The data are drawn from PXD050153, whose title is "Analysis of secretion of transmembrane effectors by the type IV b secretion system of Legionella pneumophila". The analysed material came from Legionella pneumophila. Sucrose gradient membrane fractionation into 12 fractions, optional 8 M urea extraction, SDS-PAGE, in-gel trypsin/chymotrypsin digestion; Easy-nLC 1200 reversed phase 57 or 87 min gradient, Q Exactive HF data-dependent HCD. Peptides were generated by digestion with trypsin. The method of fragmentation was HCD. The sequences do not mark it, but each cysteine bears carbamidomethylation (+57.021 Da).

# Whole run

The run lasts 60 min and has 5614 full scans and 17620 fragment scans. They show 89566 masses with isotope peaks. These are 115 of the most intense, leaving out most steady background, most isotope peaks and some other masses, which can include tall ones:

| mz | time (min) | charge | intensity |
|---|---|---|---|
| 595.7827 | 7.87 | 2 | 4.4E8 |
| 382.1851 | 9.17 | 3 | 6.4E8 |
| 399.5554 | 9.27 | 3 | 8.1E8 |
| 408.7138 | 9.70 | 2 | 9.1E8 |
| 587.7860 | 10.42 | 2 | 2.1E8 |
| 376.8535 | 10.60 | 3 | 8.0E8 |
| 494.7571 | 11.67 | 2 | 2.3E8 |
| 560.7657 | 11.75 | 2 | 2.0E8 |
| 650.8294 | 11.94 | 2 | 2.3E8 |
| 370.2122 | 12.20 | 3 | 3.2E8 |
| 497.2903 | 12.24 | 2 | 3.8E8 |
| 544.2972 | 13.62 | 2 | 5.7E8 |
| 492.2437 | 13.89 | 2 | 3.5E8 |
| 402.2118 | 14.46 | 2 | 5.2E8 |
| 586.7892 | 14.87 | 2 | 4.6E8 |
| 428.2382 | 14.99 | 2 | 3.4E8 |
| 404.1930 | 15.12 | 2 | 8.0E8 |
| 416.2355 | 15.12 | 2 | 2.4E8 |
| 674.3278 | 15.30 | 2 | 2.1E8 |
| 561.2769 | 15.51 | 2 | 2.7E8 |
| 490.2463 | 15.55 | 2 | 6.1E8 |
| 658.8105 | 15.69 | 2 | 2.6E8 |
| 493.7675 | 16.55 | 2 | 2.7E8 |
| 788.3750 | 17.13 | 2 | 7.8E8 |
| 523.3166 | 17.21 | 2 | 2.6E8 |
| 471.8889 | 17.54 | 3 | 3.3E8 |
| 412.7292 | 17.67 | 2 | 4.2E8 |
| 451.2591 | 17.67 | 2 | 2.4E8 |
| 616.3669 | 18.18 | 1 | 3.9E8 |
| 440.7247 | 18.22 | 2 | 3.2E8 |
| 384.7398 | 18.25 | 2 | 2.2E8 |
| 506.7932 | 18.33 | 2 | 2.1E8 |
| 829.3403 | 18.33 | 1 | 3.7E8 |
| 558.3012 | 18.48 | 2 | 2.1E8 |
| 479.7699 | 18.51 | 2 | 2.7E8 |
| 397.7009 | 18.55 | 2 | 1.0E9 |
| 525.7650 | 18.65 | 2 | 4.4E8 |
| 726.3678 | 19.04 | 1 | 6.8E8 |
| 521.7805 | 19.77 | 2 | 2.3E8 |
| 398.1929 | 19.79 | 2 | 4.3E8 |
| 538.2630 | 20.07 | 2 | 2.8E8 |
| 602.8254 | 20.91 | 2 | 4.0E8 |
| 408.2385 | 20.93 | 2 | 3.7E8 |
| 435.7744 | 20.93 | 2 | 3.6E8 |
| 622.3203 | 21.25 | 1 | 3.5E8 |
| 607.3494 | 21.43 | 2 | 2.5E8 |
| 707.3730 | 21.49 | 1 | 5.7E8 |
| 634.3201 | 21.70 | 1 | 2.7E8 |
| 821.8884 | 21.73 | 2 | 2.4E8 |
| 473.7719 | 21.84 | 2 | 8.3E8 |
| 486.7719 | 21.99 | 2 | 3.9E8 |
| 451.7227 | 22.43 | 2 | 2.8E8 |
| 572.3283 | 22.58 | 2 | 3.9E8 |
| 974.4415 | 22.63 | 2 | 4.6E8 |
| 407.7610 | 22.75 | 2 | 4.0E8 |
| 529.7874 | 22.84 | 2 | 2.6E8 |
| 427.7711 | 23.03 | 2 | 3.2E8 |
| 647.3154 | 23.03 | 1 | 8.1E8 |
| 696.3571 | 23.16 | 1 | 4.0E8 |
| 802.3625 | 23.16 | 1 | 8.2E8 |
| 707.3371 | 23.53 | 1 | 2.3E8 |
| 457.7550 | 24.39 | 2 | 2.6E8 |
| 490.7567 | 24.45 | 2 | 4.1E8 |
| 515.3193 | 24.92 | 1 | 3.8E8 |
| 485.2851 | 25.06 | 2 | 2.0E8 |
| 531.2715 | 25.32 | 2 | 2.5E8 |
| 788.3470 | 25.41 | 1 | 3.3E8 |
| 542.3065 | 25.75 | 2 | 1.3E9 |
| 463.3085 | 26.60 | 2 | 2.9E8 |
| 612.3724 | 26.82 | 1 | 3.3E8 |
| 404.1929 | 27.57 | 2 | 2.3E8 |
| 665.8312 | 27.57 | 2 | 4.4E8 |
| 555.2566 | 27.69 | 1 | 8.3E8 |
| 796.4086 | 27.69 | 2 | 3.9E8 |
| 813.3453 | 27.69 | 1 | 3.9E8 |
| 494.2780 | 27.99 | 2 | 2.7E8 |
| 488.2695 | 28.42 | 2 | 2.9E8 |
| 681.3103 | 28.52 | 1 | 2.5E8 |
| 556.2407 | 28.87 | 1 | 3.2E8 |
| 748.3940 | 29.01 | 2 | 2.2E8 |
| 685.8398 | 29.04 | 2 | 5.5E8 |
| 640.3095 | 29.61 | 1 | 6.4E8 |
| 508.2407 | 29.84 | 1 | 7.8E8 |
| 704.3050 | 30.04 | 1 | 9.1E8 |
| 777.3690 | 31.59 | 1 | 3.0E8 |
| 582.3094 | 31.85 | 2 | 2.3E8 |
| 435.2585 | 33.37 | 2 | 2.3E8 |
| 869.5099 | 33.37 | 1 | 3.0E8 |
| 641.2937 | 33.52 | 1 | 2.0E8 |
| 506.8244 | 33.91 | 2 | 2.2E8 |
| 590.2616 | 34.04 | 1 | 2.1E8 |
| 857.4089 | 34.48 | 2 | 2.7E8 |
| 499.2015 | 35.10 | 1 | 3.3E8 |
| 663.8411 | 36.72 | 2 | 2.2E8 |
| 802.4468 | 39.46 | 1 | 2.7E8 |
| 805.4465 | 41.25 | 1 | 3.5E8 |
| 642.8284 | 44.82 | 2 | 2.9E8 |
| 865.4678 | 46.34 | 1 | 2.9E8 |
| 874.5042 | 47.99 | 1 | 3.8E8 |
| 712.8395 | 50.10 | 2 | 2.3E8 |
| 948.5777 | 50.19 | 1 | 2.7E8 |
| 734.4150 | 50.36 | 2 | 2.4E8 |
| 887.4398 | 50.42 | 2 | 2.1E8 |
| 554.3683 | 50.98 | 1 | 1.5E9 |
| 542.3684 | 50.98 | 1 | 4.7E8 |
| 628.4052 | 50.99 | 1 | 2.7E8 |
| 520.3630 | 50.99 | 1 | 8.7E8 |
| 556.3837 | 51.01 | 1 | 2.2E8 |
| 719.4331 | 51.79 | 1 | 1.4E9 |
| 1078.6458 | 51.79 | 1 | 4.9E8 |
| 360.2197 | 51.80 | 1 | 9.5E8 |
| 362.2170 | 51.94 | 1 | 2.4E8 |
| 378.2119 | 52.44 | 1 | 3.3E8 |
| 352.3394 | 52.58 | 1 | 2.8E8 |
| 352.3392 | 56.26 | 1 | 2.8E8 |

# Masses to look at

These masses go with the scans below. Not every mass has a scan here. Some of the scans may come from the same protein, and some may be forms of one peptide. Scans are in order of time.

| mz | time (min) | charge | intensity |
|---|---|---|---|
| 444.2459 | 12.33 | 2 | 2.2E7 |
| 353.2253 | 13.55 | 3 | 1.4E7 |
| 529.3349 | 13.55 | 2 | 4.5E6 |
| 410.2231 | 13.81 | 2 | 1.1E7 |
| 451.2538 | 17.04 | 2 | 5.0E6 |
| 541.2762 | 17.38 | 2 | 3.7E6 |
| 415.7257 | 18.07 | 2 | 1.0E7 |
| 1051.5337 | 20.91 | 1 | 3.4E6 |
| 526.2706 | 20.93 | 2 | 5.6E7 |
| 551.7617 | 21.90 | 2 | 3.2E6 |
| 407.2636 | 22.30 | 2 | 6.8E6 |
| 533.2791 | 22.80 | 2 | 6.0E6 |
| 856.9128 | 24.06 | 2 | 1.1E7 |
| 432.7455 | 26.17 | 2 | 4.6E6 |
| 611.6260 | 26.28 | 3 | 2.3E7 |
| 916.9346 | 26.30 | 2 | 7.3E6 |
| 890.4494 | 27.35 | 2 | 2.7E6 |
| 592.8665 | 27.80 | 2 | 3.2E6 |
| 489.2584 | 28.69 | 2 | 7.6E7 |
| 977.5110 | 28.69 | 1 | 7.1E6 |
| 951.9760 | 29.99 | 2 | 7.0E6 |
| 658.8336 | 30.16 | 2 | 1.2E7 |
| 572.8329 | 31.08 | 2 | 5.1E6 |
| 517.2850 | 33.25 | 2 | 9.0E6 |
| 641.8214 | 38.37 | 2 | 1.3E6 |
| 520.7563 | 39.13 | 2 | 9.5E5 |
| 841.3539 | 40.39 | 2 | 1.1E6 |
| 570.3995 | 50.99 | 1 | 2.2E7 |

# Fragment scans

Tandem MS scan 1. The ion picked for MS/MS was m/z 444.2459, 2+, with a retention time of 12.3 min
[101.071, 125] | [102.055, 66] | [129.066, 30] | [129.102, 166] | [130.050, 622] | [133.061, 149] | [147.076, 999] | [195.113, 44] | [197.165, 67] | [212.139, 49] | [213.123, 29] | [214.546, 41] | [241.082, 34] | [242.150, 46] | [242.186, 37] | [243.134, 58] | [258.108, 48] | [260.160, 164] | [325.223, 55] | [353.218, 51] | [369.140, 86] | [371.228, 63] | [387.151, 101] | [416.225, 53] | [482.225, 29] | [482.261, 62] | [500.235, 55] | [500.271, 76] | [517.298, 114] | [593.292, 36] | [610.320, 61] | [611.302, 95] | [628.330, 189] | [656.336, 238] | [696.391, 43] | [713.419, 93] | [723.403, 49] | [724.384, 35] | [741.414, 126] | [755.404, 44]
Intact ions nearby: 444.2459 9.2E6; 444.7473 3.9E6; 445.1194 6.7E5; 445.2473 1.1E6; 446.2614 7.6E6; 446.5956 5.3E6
Fragment ions:
y1 +Q: 147.076
y2 +L: 260.160
b2 +KI: 242.186
b3 +E: 371.228
b4 +E: 500.271
b5 +Q: 628.330
b6 +L: 741.414
y1-H2O: 129.066
y1-NH3: 130.050
y2-H2O: 242.150
y2-NH3: 243.134
y4-NH3: 500.235
b3-H2O: 353.218
b4-H2O: 482.261
b5-H2O: 610.320
b5-NH3: 611.302
b6-H2O: 723.403
b6-NH3: 724.384
a6: 713.419
internal EQ: 258.108
internal EEQ-H2O: 369.140
internal EEQ: 387.151
imm(Q): 101.071
imm(E): 102.055
Ranked matches: {"KIEEQLQ": "99%"}
From: Large ribosomal subunit protein uL4 (rplD, Q5ZYP2)

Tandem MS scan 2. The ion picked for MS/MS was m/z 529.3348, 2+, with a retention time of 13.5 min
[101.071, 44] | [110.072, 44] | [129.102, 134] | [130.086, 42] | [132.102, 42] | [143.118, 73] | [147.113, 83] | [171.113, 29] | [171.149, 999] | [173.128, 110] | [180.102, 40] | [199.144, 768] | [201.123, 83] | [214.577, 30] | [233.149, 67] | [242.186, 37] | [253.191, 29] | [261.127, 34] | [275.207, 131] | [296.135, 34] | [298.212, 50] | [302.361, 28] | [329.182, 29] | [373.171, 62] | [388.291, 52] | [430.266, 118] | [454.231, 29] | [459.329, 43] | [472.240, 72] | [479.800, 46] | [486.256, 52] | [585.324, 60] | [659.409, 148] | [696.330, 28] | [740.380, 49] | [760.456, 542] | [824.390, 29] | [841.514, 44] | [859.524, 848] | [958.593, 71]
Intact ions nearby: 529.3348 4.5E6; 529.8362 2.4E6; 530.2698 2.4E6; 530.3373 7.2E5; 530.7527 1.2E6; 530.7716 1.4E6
Fragment ions:
y1 +K: 147.113
y2 +K: 275.207
y3 +I: 388.291
y4 +A: 459.329
y6 +EA: 659.409
y7 +T: 760.456
y8 +V: 859.524
y8 2+: 430.266
y9 +V: 958.593
y9 2+: 479.800
b2 +VV: 199.144
b3 +V: 298.212
y1-H2O: 129.102
y1-NH3: 130.086
y8-H2O: 841.514
a2: 171.149
internal VT-CO: 173.128
internal VT: 201.123
internal IK: 242.186
internal TEAA: 373.171
Ranked matches: {"VVVTEAAIKK": "99%"}
From: Large ribosomal subunit protein uL4 (rplD, Q5ZYP2)

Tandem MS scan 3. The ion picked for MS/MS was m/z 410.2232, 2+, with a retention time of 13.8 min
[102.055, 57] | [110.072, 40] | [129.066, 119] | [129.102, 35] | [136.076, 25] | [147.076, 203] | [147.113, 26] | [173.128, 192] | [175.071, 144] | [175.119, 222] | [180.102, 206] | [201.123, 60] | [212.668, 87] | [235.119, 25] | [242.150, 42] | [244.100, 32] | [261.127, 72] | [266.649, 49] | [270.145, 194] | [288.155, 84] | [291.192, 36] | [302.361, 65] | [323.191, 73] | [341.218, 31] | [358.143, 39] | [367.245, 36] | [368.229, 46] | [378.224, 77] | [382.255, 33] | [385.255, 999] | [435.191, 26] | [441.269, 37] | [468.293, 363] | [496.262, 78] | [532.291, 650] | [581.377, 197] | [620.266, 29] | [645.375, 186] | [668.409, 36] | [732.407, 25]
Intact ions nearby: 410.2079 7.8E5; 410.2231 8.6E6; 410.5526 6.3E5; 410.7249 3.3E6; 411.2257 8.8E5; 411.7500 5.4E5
Fragment ions:
y1 +R: 175.119
y3 +PI: 385.255
y4 +M[Oxidation]: 532.291
y4 2+: 266.649
y5 +I: 645.375
y5 2+: 323.191
y6 +S: 732.407
b2 +SS: 175.071
b3 +I: 288.155
b4 +M[Oxidation]: 435.191
y3-H2O: 367.245
y3-NH3: 368.229
y4-CH4SO: 468.293
y5-CH4SO: 581.377
y5-CH4SO 2+: 291.192
y6-CH4SO: 668.409
b3-H2O: 270.145
a2: 147.076
p-CH4SO 2+: 378.224
internal SI-CO: 173.128
internal SI: 201.123
internal IM[Oxidation]: 261.127
Ranked matches: {"SSIM[Oxidation]PIR": "99%"}
From: VWA domain-containing protein (JBJ86_04025, A0AAN5PF72)

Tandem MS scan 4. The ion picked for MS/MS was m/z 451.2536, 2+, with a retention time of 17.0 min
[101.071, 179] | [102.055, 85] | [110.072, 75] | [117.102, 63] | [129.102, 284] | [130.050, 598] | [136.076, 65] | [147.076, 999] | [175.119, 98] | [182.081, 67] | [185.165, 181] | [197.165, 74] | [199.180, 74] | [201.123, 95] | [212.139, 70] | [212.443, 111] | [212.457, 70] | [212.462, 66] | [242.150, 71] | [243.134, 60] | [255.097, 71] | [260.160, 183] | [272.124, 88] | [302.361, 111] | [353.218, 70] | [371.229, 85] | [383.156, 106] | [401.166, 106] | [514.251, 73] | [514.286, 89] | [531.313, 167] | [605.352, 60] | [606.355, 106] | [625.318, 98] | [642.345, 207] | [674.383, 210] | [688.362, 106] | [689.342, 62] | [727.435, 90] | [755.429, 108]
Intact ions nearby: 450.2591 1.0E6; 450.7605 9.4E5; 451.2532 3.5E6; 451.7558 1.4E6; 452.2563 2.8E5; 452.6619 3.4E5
Compared with scan 1, the neutral mass is about 14.02 Da heavier. Shared peaks include that scan's b3, y1 and y2. Moved by the same mass: that scan's b4 to 514.286, b5 to 642.345, b6 to 755.429.
Fragment ions:
y1 +Q: 147.076
y2 +L: 260.160
b3 +KIE: 371.229
b4 +E[Methyl]: 514.286
b5 +Q: 642.345
b6 +L: 755.429
y1-NH3: 130.050
y2-H2O: 242.150
y2-NH3: 243.134
y4-NH3: 514.251
b3-H2O: 353.218
b5-NH3: 625.318
a6: 727.435
internal E[Methyl]Q: 272.124
internal EE[Methyl]Q-H2O: 383.156
internal EE[Methyl]Q: 401.166
imm(Q): 101.071
imm(E): 102.055
Ranked matches: {"KIEE[Methyl]QLQ": "90%"}
From: Large ribosomal subunit protein uL4 (rplD, Q5ZYP2)

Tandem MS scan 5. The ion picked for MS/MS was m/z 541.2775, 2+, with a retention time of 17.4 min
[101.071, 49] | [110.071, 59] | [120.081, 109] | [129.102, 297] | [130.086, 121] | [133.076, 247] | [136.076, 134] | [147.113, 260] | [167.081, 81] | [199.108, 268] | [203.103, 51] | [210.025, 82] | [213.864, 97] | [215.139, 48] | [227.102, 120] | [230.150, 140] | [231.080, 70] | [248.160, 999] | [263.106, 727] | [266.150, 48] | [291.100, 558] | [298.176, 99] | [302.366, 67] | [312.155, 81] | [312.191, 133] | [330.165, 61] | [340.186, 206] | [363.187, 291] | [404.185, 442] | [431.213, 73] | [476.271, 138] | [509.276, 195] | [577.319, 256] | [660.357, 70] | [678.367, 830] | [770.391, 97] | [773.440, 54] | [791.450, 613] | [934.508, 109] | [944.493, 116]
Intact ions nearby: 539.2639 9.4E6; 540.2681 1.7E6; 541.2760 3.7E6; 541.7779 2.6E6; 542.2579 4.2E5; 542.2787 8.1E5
Fragment ions:
y1 +K: 147.113
y2 +T: 248.160
y3 +D: 363.187
y4 +I: 476.271
y5 +T: 577.319
y6 +T: 678.367
y7 +I: 791.450
y8 +E[Methyl]: 934.508
b2 +M[Oxidation]E[Methyl]: 291.100
b3 +I: 404.185
y1-H2O: 129.102
y1-NH3: 130.086
y2-H2O: 230.150
y6-H2O: 660.357
y7-H2O: 773.440
b2-CH4SO: 227.102
b3-CH4SO: 340.186
b7-CH4SO: 770.391
a2: 263.106
p-CH4SO 2+: 509.276
internal TT: 203.103
internal IT: 215.139
internal TID-H2O: 312.155
internal TID: 330.165
internal TTID: 431.213
Ranked matches: {"M[Oxidation]E[Methyl]ITTIDTK": "90%"}
From: Large ribosomal subunit protein uL4 (rplD, Q5ZYP2)

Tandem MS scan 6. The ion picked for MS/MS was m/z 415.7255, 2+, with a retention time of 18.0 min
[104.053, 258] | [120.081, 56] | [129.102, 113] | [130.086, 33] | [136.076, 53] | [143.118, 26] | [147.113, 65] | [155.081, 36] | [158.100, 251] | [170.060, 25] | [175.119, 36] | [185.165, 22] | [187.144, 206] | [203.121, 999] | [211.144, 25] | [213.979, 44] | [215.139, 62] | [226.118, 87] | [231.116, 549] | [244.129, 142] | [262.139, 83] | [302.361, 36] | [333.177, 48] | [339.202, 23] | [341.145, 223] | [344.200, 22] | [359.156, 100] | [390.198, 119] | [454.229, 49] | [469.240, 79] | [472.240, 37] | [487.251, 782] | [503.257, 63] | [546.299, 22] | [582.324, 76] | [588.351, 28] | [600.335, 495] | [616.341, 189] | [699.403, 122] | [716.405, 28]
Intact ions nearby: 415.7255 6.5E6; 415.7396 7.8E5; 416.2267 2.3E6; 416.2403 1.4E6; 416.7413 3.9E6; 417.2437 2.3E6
Fragment ions:
y1 +K: 147.113
y2 +D: 262.139
y3 +A: 333.177
y4 +G: 390.198
y5 +P: 487.251
y5 2+: 244.129
y6 +L: 600.335
y7 +V: 699.403
b2 +MV: 231.116
b3 +L: 344.200
y1-H2O: 129.102
y1-NH3: 130.086
y5-H2O: 469.240
y6-H2O: 582.324
a2: 203.121
internal PG: 155.081
internal LP: 211.144
internal PGA: 226.118
internal LPGA: 339.202
internal PGAD: 341.145
imm(M): 104.053
Ranked matches: {"MVLPGADK": "99%"}
From: Heme A synthase (JBJ86_08890, A0AAN5PJK5)

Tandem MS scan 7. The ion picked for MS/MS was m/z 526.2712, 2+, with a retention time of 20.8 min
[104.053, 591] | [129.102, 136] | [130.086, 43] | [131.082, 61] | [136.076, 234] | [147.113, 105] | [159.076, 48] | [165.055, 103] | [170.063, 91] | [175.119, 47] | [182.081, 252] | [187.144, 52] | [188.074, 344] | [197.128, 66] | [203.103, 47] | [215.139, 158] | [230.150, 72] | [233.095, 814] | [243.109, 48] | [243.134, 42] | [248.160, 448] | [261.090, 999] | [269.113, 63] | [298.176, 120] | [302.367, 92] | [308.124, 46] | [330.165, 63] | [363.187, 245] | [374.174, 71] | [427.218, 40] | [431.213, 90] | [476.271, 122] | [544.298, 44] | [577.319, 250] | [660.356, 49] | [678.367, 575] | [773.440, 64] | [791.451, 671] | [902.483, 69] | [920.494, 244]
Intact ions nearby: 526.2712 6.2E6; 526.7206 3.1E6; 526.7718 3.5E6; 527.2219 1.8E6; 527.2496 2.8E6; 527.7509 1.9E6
Relative to scan 5, this peptide measures about 30.01 Da lighter. Recurring here: scan 5's y1, y2, y3, y4, y5, y6 and y7. Moved by the same mass: scan 5's b2 to 261.090, b3 to 374.174.
Fragment ions:
y1 +K: 147.113
y2 +T: 248.160
y3 +D: 363.187
y4 +I: 476.271
y5 +T: 577.319
y6 +T: 678.367
y7 +I: 791.451
y8 +E: 920.494
b2 +ME: 261.090
b3 +I: 374.174
y1-H2O: 129.102
y1-NH3: 130.086
y2-H2O: 230.150
y6-H2O: 660.356
y7-H2O: 773.440
y8-H2O: 902.483
a2: 233.095
internal IT-CO: 187.144
internal IT-H2O: 197.128
internal TT: 203.103
internal IT: 215.139
internal EI: 243.134
internal TID: 330.165
internal TTID: 431.213
imm(M): 104.053
Ranked matches: {"MEITTIDTK": "99%"}
From: Large ribosomal subunit protein uL4 (rplD, Q5ZYP2)

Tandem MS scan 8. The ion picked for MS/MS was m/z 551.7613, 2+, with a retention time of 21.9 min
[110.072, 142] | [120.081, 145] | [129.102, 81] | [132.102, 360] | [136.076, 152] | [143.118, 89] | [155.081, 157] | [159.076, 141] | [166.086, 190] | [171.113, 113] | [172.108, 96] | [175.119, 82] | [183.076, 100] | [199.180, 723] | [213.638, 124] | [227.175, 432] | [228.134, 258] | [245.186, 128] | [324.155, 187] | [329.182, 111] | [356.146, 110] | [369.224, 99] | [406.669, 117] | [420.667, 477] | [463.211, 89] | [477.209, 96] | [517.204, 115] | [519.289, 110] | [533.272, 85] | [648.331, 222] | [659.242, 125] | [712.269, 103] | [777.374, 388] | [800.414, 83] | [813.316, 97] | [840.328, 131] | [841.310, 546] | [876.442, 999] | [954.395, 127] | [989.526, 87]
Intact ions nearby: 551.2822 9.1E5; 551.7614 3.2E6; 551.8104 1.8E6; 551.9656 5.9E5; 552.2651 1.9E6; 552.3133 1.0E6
Fragment ions:
y1 +L: 132.102
y2 +I: 245.186
y2-H2O: 227.175
b2-NH3: 183.076
b5-H2O: 517.204
b7-NH3: 712.269
b7-H2O 2+: 356.146
b8-H2O: 840.328
b8-NH3: 841.310
b8-H2O 2+: 420.667
b9-NH3: 954.395
b9-H2O 2+: 477.209
a2: 172.108
imm(H): 110.072
imm(Y): 136.076
Ranked matches: {"QAGYDHGEIL": "60%", "anything else": "40%"}
From: VWA domain-containing protein (JBJ86_04025, A0AAN5PF72), if the peptide is right

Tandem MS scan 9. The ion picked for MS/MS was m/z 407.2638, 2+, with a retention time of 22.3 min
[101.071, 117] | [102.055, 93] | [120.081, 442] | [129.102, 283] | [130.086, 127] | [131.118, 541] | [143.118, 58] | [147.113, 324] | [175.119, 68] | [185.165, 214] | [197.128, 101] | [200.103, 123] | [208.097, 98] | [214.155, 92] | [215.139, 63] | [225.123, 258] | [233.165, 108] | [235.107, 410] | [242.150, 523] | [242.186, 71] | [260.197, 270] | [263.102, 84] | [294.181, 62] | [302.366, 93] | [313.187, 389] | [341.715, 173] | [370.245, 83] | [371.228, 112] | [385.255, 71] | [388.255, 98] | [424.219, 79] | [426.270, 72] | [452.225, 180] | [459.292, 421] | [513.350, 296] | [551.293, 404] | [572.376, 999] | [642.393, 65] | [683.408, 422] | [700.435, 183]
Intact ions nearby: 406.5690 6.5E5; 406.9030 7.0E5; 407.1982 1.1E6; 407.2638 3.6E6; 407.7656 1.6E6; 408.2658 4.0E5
Fragment ions:
y1 +K: 147.113
y2 +L: 260.197
y3 +Q: 388.255
y4 +A: 459.292
y5 +I: 572.376
y6 +Q: 700.435
b2 +LQ: 242.150
b4 +IA: 426.270
y1-H2O: 129.102
y1-NH3: 130.086
y2-H2O: 242.186
y3-H2O: 370.245
y3-NH3: 371.228
y6-NH3: 683.408
b2-NH3: 225.123
a2: 214.155
internal AQ: 200.103
internal QIA: 313.187
imm(Q): 101.071
Ranked matches: {"LQIAQLK": "99%"}
From: Heme A synthase (JBJ86_08890, A0AAN5PJK5)

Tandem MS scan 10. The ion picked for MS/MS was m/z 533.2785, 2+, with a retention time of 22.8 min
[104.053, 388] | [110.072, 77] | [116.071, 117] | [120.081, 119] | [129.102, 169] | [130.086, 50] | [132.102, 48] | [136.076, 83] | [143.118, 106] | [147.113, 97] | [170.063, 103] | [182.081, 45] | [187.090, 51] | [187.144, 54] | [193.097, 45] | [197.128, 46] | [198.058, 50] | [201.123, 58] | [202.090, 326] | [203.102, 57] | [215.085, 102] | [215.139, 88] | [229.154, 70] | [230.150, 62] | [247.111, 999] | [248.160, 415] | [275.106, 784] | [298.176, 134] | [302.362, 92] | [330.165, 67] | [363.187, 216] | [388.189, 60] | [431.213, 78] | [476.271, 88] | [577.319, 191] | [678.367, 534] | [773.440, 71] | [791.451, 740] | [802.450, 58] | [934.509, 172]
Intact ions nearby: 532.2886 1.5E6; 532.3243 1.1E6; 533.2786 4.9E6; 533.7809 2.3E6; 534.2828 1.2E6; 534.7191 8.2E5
Compared with scan 7, this peptide measures about 14.01 Da heavier. The peaks in common include that scan's y1, y2, y3, y4, y5, y6 and y7. Moved by the same mass: that scan's b2 to 275.106, b3 to 388.189, y8 to 934.509.
Fragment ions:
y1 +K: 147.113
y2 +T: 248.160
y3 +D: 363.187
y4 +I: 476.271
y5 +T: 577.319
y6 +T: 678.367
y7 +I: 791.451
y8 +E[Methyl]: 934.509
b2 +ME[Methyl]: 275.106
b3 +I: 388.189
y1-H2O: 129.102
y1-NH3: 130.086
y2-H2O: 230.150
y7-H2O: 773.440
a2: 247.111
internal IT-CO: 187.144
internal IT-H2O: 197.128
internal TT: 203.102
internal IT: 215.139
internal TID: 330.165
internal TTID: 431.213
imm(M): 104.053
Ranked matches: {"ME[Methyl]ITTIDTK": "90%"}
From: Large ribosomal subunit protein uL4 (rplD, Q5ZYP2)

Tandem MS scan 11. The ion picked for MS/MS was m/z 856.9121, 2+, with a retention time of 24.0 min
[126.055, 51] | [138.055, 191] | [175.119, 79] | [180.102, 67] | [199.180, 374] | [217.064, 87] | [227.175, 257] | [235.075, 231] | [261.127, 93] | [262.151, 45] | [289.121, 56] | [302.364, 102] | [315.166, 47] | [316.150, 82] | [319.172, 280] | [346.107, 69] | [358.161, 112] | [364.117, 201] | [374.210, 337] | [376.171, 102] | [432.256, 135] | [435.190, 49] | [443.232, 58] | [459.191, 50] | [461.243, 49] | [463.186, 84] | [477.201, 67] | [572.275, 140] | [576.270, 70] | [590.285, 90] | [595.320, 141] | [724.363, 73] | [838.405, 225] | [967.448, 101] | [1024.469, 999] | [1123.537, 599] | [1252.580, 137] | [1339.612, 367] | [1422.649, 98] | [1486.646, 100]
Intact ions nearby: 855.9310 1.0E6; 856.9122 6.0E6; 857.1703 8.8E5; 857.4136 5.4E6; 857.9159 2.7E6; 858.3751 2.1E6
Fragment ions:
y1 +R: 175.119
y2 +S: 262.151
y3 +G: 319.172
y4 +L: 432.256
y5 +Y: 595.320
y6 +E: 724.363
y7 +N: 838.405
y8 +E: 967.448
y9 +G: 1024.469
y10 +V: 1123.537
y11 +E: 1252.580
y12 +S: 1339.612
y13 +M[Oxidation]: 1486.646
b2 +II: 227.175
b3 +M[Oxidation]: 374.210
b4 +S: 461.243
b5 +E: 590.285
y13-CH4SO: 1422.649
b4-H2O: 443.232
b5-H2O: 572.275
a2: 199.180
internal M[Oxidation]S-H2O: 217.064
internal M[Oxidation]S: 235.075
internal IM[Oxidation]: 261.127
internal SEV: 316.150
internal M[Oxidation]SE-H2O: 346.107
internal M[Oxidation]SE: 364.117
internal M[Oxidation]SEV: 463.186
internal IM[Oxidation]SE: 477.201
Ranked matches: {"IIM[Oxidation]SEVGENEYLGSR": "99%"}
From: Large ribosomal subunit protein uL4 (rplD, Q5ZYP2)

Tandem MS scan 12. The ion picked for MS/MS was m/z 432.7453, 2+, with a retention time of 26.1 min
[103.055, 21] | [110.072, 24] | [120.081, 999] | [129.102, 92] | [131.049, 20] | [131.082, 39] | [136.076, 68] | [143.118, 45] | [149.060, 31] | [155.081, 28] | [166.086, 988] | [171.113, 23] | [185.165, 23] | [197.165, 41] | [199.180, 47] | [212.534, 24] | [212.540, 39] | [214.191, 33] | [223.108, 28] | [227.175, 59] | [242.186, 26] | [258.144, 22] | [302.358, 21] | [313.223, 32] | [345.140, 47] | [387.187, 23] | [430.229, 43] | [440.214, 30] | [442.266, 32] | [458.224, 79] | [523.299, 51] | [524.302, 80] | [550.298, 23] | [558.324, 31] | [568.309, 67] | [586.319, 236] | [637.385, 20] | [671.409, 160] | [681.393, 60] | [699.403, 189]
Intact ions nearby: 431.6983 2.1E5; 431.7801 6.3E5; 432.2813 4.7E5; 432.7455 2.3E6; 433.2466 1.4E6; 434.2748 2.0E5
Fragment ions:
y1 +F: 166.086
b2 +KL: 242.186
b3 +A: 313.223
b4 +E: 442.266
b6 +SG: 586.319
b7 +I: 699.403
b6-H2O: 568.309
b7-H2O: 681.393
a2: 214.191
a6: 558.324
a7: 671.409
internal GI-CO: 143.118
internal GI: 171.113
internal SGI: 258.144
internal AESG: 345.140
internal ESGI: 387.187
imm(F): 120.081
Ranked matches: {"KLAESGIF": "98%"}
From: VWA domain-containing protein (JBJ86_04025, A0AAN5PF72)

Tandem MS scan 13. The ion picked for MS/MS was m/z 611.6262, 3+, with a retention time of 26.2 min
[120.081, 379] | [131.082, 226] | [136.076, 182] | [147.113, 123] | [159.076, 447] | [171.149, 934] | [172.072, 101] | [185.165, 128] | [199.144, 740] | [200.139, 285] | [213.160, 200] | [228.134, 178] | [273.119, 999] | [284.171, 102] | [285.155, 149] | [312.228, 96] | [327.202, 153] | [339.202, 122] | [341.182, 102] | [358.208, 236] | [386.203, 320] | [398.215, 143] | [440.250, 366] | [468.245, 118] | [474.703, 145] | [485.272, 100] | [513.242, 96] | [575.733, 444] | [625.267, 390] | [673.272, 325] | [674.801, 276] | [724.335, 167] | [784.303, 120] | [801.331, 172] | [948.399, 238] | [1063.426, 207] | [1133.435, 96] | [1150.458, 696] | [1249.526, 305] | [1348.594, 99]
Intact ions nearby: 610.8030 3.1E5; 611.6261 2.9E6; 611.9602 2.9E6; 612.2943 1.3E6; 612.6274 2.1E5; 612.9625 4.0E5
Fragment ions:
y1 +K: 147.113
y2 +H: 284.171
y3 +N: 398.215
y4 +D: 513.242
y5 +C: 673.272
y6 +Q: 801.331
y7 +F: 948.399
y7 2+: 474.703
y8 +D: 1063.426
y9 +S: 1150.458
y9 2+: 575.733
y10 +V: 1249.526
y10 2+: 625.267
y11 +V: 1348.594
y11 2+: 674.801
y12 2+ +V: 724.335
b2 +TG: 159.076
b3 +N: 273.119
b4 +L: 386.203
b5 +V: 485.272
y6-NH3: 784.303
y9-NH3: 1133.435
b5-NH3: 468.245
a2: 131.082
a4: 358.208
internal VV-CO: 171.149
internal GN: 172.072
internal LV-CO: 185.165
internal VV: 199.144
internal NL-CO: 200.139
internal LV: 213.160
internal NL: 228.134
internal GNL: 285.155
internal LVV: 312.228
internal NLV: 327.202
imm(F): 120.081
Ranked matches: {"TGNLVVVSDFQCDNHK": "99%"}
From: Large ribosomal subunit protein uL4 (rplD, Q5ZYP2)

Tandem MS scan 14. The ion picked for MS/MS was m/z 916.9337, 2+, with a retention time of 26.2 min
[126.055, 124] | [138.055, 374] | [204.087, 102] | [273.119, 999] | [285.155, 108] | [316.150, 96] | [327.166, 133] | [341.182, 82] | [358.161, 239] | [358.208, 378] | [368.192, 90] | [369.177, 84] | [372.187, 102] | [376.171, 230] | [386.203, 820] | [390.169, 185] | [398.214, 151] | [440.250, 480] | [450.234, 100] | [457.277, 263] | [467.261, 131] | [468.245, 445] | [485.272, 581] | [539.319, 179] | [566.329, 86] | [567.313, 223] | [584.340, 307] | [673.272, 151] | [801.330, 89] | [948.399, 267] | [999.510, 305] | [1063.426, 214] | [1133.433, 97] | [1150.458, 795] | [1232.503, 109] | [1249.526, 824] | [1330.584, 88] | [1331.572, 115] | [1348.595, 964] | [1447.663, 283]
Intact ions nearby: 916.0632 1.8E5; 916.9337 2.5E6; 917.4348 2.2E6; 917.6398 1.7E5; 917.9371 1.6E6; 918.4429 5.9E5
The same neutral mass as scan 13, in a different charge state and at about the same time. Recurring here: scan 13's y3, y5, y6, y7, y8, y9, y10 and y11.
Fragment ions:
y3 +NHK: 398.214
y5 +CD: 673.272
y6 +Q: 801.330
y7 +F: 948.399
y8 +D: 1063.426
y9 +S: 1150.458
y10 +V: 1249.526
y11 +V: 1348.595
y12 +V: 1447.663
b3 +TGN: 273.119
b4 +L: 386.203
b5 +V: 485.272
b6 +V: 584.340
y9-NH3: 1133.433
y10-NH3: 1232.503
y11-H2O: 1330.584
y11-NH3: 1331.572
b4-H2O: 368.192
b4-NH3: 369.177
b5-H2O: 467.261
b5-NH3: 468.245
b6-H2O: 566.329
b6-NH3: 567.313
a4: 358.208
a5: 457.277
internal GNL: 285.155
Ranked matches: {"TGNLVVVSDFQCDNHK": "99%"}
From: Large ribosomal subunit protein uL4 (rplD, Q5ZYP2)

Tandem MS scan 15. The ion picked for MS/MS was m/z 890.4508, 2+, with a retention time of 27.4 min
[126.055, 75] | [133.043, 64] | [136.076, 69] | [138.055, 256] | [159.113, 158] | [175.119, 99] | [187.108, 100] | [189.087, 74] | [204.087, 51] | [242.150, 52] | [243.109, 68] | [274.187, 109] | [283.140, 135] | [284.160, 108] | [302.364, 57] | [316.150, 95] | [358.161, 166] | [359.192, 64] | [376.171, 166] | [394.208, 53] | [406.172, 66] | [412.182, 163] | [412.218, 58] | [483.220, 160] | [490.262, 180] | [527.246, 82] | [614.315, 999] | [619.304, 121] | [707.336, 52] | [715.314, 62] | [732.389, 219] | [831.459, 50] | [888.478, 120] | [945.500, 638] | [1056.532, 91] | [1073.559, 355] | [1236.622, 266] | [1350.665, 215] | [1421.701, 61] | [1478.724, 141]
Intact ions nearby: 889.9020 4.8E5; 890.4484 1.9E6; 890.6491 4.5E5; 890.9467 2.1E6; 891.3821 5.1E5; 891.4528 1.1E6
Fragment ions:
y1 +R: 175.119
y2 +V: 274.187
y4 +SE: 490.262
y5 +E: 619.304
y6 +L: 732.389
y7 +V: 831.459
y8 +G: 888.478
y9 +G: 945.500
y10 +Q: 1073.559
y11 +Y: 1236.622
y12 +N: 1350.665
y13 +A: 1421.701
y14 +G: 1478.724
b2 +ST: 189.087
b4 +IG: 359.192
b7 +ANY: 707.336
y10-NH3: 1056.532
b3-H2O: 284.160
b5-H2O: 412.218
b6-NH3: 527.246
internal IGA: 242.150
internal GAN: 243.109
internal SEV: 316.150
internal NYQ: 406.172
imm(Y): 136.076
Ranked matches: {"STIGANYQGGVLESEVR": "99%"}
From: Heme A synthase (JBJ86_08890, A0AAN5PJK5)

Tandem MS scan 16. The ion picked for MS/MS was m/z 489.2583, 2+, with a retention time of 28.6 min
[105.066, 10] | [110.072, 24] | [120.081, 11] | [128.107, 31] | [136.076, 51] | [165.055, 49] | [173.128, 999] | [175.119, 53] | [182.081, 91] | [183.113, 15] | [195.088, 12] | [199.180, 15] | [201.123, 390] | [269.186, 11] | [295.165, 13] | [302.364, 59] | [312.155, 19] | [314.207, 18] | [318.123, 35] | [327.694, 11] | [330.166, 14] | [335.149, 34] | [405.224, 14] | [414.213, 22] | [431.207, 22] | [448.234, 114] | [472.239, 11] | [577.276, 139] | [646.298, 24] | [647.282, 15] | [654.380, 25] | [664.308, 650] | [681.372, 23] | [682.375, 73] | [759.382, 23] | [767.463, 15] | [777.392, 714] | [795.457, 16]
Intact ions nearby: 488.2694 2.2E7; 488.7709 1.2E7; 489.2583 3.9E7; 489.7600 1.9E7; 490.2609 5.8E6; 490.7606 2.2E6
Fragment ions:
y1 +R: 175.119
y2 +C: 335.149
y3 +L: 448.234
y4 +E: 577.276
y5 +S: 664.308
y6 +I: 777.392
b2 +SI: 201.123
b3 +I: 314.207
y2-NH3: 318.123
y3-NH3: 431.207
y5-H2O: 646.298
y5-NH3: 647.282
y6-H2O: 759.382
b2-H2O: 183.113
a2: 173.128
internal ISE-H2O: 312.155
internal ISE: 330.166
Ranked matches: {"SIISELCR": "99%"}
From: Large ribosomal subunit protein uL4 (rplD, Q5ZYP2)

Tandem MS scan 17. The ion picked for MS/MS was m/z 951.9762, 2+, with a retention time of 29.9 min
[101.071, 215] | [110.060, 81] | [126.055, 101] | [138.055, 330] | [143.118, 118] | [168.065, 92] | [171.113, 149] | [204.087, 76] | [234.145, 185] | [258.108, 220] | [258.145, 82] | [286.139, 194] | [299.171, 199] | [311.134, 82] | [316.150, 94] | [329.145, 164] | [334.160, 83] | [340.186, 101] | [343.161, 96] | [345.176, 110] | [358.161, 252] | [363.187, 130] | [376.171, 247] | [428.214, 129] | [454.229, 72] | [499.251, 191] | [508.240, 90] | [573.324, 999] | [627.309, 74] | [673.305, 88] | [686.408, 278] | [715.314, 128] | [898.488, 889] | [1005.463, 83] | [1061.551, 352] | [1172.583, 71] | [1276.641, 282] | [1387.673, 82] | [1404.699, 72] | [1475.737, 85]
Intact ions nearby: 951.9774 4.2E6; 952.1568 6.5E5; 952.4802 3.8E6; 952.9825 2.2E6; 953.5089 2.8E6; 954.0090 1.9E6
Fragment ions:
y2 +SK: 234.145
y3 +E: 363.187
y5 +PI: 573.324
y6 +L: 686.408
y8 +PD: 898.488
y9 +Y: 1061.551
y11 +SQ: 1276.641
y12 +Q: 1404.699
y13 +A: 1475.737
b2 +GL: 171.113
b3 +Q: 299.171
b4 +E: 428.214
b5 +A: 499.251
b6 +Q: 627.309
b9 +SQY: 1005.463
y3-H2O: 345.176
y10-NH3: 1172.583
y12-NH3: 1387.673
a2: 143.118
internal QE: 258.108
internal QEA-H2O: 311.134
internal QEA: 329.145
internal PIE: 340.186
imm(Q): 101.071
Ranked matches: {"GLQEAQSQYPDLPIESK": "99%"}
From: Heme A synthase (JBJ86_08890, A0AAN5PJK5)

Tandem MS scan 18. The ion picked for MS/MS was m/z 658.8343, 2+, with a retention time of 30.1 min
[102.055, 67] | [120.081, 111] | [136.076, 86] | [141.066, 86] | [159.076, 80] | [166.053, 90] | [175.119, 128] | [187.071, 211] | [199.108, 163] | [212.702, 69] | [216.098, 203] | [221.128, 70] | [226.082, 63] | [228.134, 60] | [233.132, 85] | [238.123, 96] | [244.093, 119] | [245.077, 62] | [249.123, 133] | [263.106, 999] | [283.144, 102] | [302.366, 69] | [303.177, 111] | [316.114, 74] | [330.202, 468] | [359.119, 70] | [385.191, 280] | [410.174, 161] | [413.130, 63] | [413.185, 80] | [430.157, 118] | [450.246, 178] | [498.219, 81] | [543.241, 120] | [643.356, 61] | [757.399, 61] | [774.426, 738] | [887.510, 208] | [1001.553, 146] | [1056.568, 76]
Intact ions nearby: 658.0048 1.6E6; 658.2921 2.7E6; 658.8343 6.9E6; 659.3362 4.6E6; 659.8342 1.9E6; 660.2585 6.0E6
Fragment ions:
y1 +R: 175.119
y2 +Q: 303.177
y3 +F: 450.246
y6 +NPL: 774.426
y7 +L: 887.510
y8 +N: 1001.553
b2 +AD: 187.071
b3 +E: 316.114
b4 +N: 430.157
b5 +L: 543.241
y5-NH3: 643.356
y6-NH3: 757.399
b4-NH3: 413.130
a2: 159.076
internal DEN: 359.119
imm(E): 102.055
imm(F): 120.081
Ranked matches: {"ADENLNPLFQR": "99%"}
From: VWA domain-containing protein (JBJ86_04025, A0AAN5PF72)

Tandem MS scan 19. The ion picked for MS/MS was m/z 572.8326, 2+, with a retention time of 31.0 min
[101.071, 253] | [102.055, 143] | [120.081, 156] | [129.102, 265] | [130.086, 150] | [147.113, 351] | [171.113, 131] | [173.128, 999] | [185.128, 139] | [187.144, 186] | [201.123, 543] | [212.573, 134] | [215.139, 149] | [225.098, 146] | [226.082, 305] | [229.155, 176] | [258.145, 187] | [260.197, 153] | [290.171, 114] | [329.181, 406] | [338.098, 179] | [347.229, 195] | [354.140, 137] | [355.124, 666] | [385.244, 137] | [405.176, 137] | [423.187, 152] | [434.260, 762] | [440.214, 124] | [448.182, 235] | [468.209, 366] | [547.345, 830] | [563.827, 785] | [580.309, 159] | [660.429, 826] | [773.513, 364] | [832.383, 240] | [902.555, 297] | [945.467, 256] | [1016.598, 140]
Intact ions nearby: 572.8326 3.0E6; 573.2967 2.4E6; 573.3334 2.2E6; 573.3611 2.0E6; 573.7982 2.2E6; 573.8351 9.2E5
Fragment ions:
y1 +K: 147.113
y2 +L: 260.197
y3 +S: 347.229
y4 +S: 434.260
y5 +I: 547.345
y6 +L: 660.429
y7 +L: 773.513
y8 +E: 902.555
y9 +N: 1016.598
y1-H2O: 129.102
y1-NH3: 130.086
b2-H2O: 225.098
b2-NH3: 226.082
b3-H2O: 354.140
b3-NH3: 355.124
b4-NH3: 468.209
b5-H2O: 580.309
a1: 101.071
p-H2O 2+: 563.827
imm(E): 102.055
Ranked matches: {"QNELLISSLK": "99%"}
From: Chemotaxis methyl-accepting receptor HlyB-like 4HB MCP domain-containing protein (C3928_10780, A0A133WX94)
Probably co-isolated: TVIAEALHYE, charge 2, m/z 573.30; its peaks: b2 201.123, b4 385.244, y3 448.182, y7 832.383, y8 945.467

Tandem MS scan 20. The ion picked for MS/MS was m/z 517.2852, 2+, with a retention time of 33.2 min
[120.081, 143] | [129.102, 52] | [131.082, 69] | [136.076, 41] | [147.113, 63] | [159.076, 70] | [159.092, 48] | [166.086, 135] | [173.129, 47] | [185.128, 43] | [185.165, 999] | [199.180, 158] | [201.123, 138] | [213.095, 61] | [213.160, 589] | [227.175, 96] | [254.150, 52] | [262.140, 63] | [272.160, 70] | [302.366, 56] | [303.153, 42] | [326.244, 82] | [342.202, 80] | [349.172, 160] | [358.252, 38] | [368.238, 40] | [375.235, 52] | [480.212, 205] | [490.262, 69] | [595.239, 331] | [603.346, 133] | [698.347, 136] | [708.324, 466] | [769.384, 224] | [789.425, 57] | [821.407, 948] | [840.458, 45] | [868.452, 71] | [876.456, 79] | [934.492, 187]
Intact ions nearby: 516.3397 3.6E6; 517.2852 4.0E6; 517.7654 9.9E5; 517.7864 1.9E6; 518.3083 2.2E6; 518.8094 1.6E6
Fragment ions:
y1 +K: 147.113
y2 +D: 262.140
y3 +S: 349.172
y4 +M: 480.212
y5 +D: 595.239
y6 +L: 708.324
y7 +L: 821.407
y8 +L: 934.492
b2 +VL: 213.160
b3 +L: 326.244
y1-H2O: 129.102
a2: 185.165
internal LL-CO: 199.180
internal LL: 227.175
internal LLD: 342.202
Ranked matches: {"VLLLDMSDK": "99%"}
From: VWA domain-containing protein (JBJ86_04025, A0AAN5PF72)

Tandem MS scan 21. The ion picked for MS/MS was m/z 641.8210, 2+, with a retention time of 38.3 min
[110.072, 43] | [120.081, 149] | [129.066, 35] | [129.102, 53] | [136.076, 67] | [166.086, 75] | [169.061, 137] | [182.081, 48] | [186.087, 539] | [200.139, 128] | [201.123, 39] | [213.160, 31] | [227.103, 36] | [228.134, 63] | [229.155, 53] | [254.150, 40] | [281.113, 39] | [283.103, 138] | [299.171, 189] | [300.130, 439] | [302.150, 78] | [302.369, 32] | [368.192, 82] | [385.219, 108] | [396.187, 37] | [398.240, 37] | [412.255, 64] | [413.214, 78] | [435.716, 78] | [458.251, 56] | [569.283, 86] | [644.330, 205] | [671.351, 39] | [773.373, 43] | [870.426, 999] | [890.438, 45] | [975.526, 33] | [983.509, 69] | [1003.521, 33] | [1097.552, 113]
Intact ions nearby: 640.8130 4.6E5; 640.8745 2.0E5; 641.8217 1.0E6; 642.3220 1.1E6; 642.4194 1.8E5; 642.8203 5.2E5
Fragment ions:
y2 +PW: 302.150
y3 +R: 458.251
y4 +W: 644.330
y5 +E: 773.373
y6 +P: 870.426
y6 2+: 435.716
y7 +L: 983.509
y8 +N: 1097.552
b2 +GQ: 186.087
b3 +N: 300.130
b4 +L: 413.214
b2-NH3: 169.061
b3-NH3: 283.103
b4-NH3: 396.187
a4: 385.219
internal NL-CO: 200.139
internal PE: 227.103
internal NL: 228.134
internal PEWR: 569.283
Ranked matches: {"GQNLPEWRPW": "99%"}
From: Heme A synthase (JBJ86_08890, A0AAN5PJK5)

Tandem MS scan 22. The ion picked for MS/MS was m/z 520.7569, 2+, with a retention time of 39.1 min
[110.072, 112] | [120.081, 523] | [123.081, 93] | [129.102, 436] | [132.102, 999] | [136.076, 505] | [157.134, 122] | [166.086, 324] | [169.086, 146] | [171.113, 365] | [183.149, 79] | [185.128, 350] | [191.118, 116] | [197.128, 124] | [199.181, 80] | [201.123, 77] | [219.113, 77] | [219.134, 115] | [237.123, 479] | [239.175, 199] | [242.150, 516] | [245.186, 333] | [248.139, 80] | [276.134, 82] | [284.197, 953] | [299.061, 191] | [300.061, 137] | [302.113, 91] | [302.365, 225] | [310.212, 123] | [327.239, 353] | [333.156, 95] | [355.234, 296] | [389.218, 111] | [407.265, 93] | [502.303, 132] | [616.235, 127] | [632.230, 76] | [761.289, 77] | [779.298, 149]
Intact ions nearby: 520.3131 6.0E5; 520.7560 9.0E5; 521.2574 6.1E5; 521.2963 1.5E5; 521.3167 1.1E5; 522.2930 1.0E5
Fragment ions:
y1 +L: 132.102
y2 +L: 245.186
b2 +FA: 219.113
b3 +N: 333.156
b7-NH3: 616.235
b8-NH3: 779.298
a2: 191.118
imm(F): 120.081
imm(Y): 136.076
Ranked matches: {"FANAGDGYLL": "60%", "anything else": "40%"}
From: VWA domain-containing protein (JBJ86_04025, A0AAN5PF72), if the peptide is right

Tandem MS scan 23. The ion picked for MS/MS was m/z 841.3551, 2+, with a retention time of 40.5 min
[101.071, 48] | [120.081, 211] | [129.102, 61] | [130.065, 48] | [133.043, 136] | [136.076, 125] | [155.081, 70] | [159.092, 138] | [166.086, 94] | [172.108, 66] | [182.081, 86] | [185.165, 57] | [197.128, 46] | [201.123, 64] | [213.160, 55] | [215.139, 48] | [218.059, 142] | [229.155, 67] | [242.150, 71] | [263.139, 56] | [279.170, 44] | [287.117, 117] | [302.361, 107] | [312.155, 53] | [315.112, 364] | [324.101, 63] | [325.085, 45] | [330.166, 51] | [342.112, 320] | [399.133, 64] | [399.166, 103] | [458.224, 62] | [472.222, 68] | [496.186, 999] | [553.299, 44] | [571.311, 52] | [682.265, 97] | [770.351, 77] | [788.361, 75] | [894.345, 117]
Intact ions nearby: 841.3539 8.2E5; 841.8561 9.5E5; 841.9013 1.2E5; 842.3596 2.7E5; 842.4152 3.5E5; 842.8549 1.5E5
Fragment ions:
y1 +Y: 182.081
y2 +C: 342.112
y3 +G: 399.133
y4 +P: 496.186
y5 +W: 682.265
y7 +PD: 894.345
b2 +LT: 215.139
b3 +D: 330.166
b5 +AG: 458.224
b6 +L: 571.311
b8 +GC: 788.361
y2-H2O: 324.101
b2-H2O: 197.128
b3-H2O: 312.155
b6-H2O: 553.299
b8-H2O: 770.351
internal PG: 155.081
internal GC: 218.059
internal AGL: 242.150
internal GCP: 315.112
internal PDW: 399.166
imm(C(cam)): 133.043
imm(Y): 136.076
imm(W): 159.092
Ranked matches: {"LTDAGLGCPDWPGCY": "99%"}
From: Heme A synthase (JBJ86_08890, A0AAN5PJK5)

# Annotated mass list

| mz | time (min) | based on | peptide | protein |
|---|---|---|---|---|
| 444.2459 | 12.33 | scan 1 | KIEEQLQ | rplD |
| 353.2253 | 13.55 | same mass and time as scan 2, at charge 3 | VVVTEAAIKK | rplD |
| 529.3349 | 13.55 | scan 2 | VVVTEAAIKK | rplD |
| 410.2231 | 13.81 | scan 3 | SSIM[Oxidation]PIR | VWA domain-containing protein (A0AAN5PF72) |
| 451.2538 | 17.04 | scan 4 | KIEE[Methyl]QLQ | rplD |
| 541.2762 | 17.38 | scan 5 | M[Oxidation]E[Methyl]ITTIDTK | rplD |
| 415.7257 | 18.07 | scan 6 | MVLPGADK | Heme A synthase (A0AAN5PJK5) |
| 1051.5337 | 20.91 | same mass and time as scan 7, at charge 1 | MEITTIDTK | rplD |
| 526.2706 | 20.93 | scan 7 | MEITTIDTK | rplD |
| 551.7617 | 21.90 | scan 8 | QAGYDHGEIL (uncertain) | VWA domain-containing protein (A0AAN5PF72), if the peptide is right |
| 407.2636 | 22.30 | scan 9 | LQIAQLK | Heme A synthase (A0AAN5PJK5) |
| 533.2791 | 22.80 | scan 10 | ME[Methyl]ITTIDTK | rplD |
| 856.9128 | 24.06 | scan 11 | IIM[Oxidation]SEVGENEYLGSR | rplD |
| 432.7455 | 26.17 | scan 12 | KLAESGIF | VWA domain-containing protein (A0AAN5PF72) |
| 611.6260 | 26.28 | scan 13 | TGNLVVVSDFQCDNHK | rplD |
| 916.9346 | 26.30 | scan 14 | TGNLVVVSDFQCDNHK | rplD |
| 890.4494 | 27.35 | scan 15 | STIGANYQGGVLESEVR | Heme A synthase (A0AAN5PJK5) |
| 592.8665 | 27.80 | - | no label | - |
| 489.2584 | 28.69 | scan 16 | SIISELCR | rplD |
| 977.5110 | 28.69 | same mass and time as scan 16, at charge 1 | SIISELCR | rplD |
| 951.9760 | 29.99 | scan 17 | GLQEAQSQYPDLPIESK | Heme A synthase (A0AAN5PJK5) |
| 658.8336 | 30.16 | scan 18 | ADENLNPLFQR | VWA domain-containing protein (A0AAN5PF72) |
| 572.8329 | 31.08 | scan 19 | QNELLISSLK | Chemotaxis methyl-accepting receptor HlyB-like 4HB MCP domain-containing protein (A0A133WX94) |
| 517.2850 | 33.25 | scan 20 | VLLLDMSDK | VWA domain-containing protein (A0AAN5PF72) |
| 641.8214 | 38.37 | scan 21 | GQNLPEWRPW | Heme A synthase (A0AAN5PJK5) |
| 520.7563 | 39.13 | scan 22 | FANAGDGYLL (uncertain) | VWA domain-containing protein (A0AAN5PF72), if the peptide is right |
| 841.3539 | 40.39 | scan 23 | LTDAGLGCPDWPGCY | Heme A synthase (A0AAN5PJK5) |
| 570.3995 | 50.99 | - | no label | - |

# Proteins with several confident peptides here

- Scans 1, 2, 4, 5, 7, 10, 11, 13, 14 and 16: 6 peptides of Large ribosomal subunit protein uL4 (rplD, Q5ZYP2). These scans cover residues 2-10, 108-131, 149-163 and 187-202 of its 202 residues.
- Scans 3, 12, 18 and 20: 4 peptides of VWA domain-containing protein (JBJ86_04025, A0AAN5PF72). These scans cover residues 95-103 and 213-238 of its 310 residues. Scans 8 and 22 may belong here too.
- Scans 6, 9, 15, 17, 21 and 23: 6 peptides of Heme A synthase (JBJ86_08890, A0AAN5PJK5). These scans cover residues 37-51, 54-78, 165-181 and 232-248 of its 343 residues.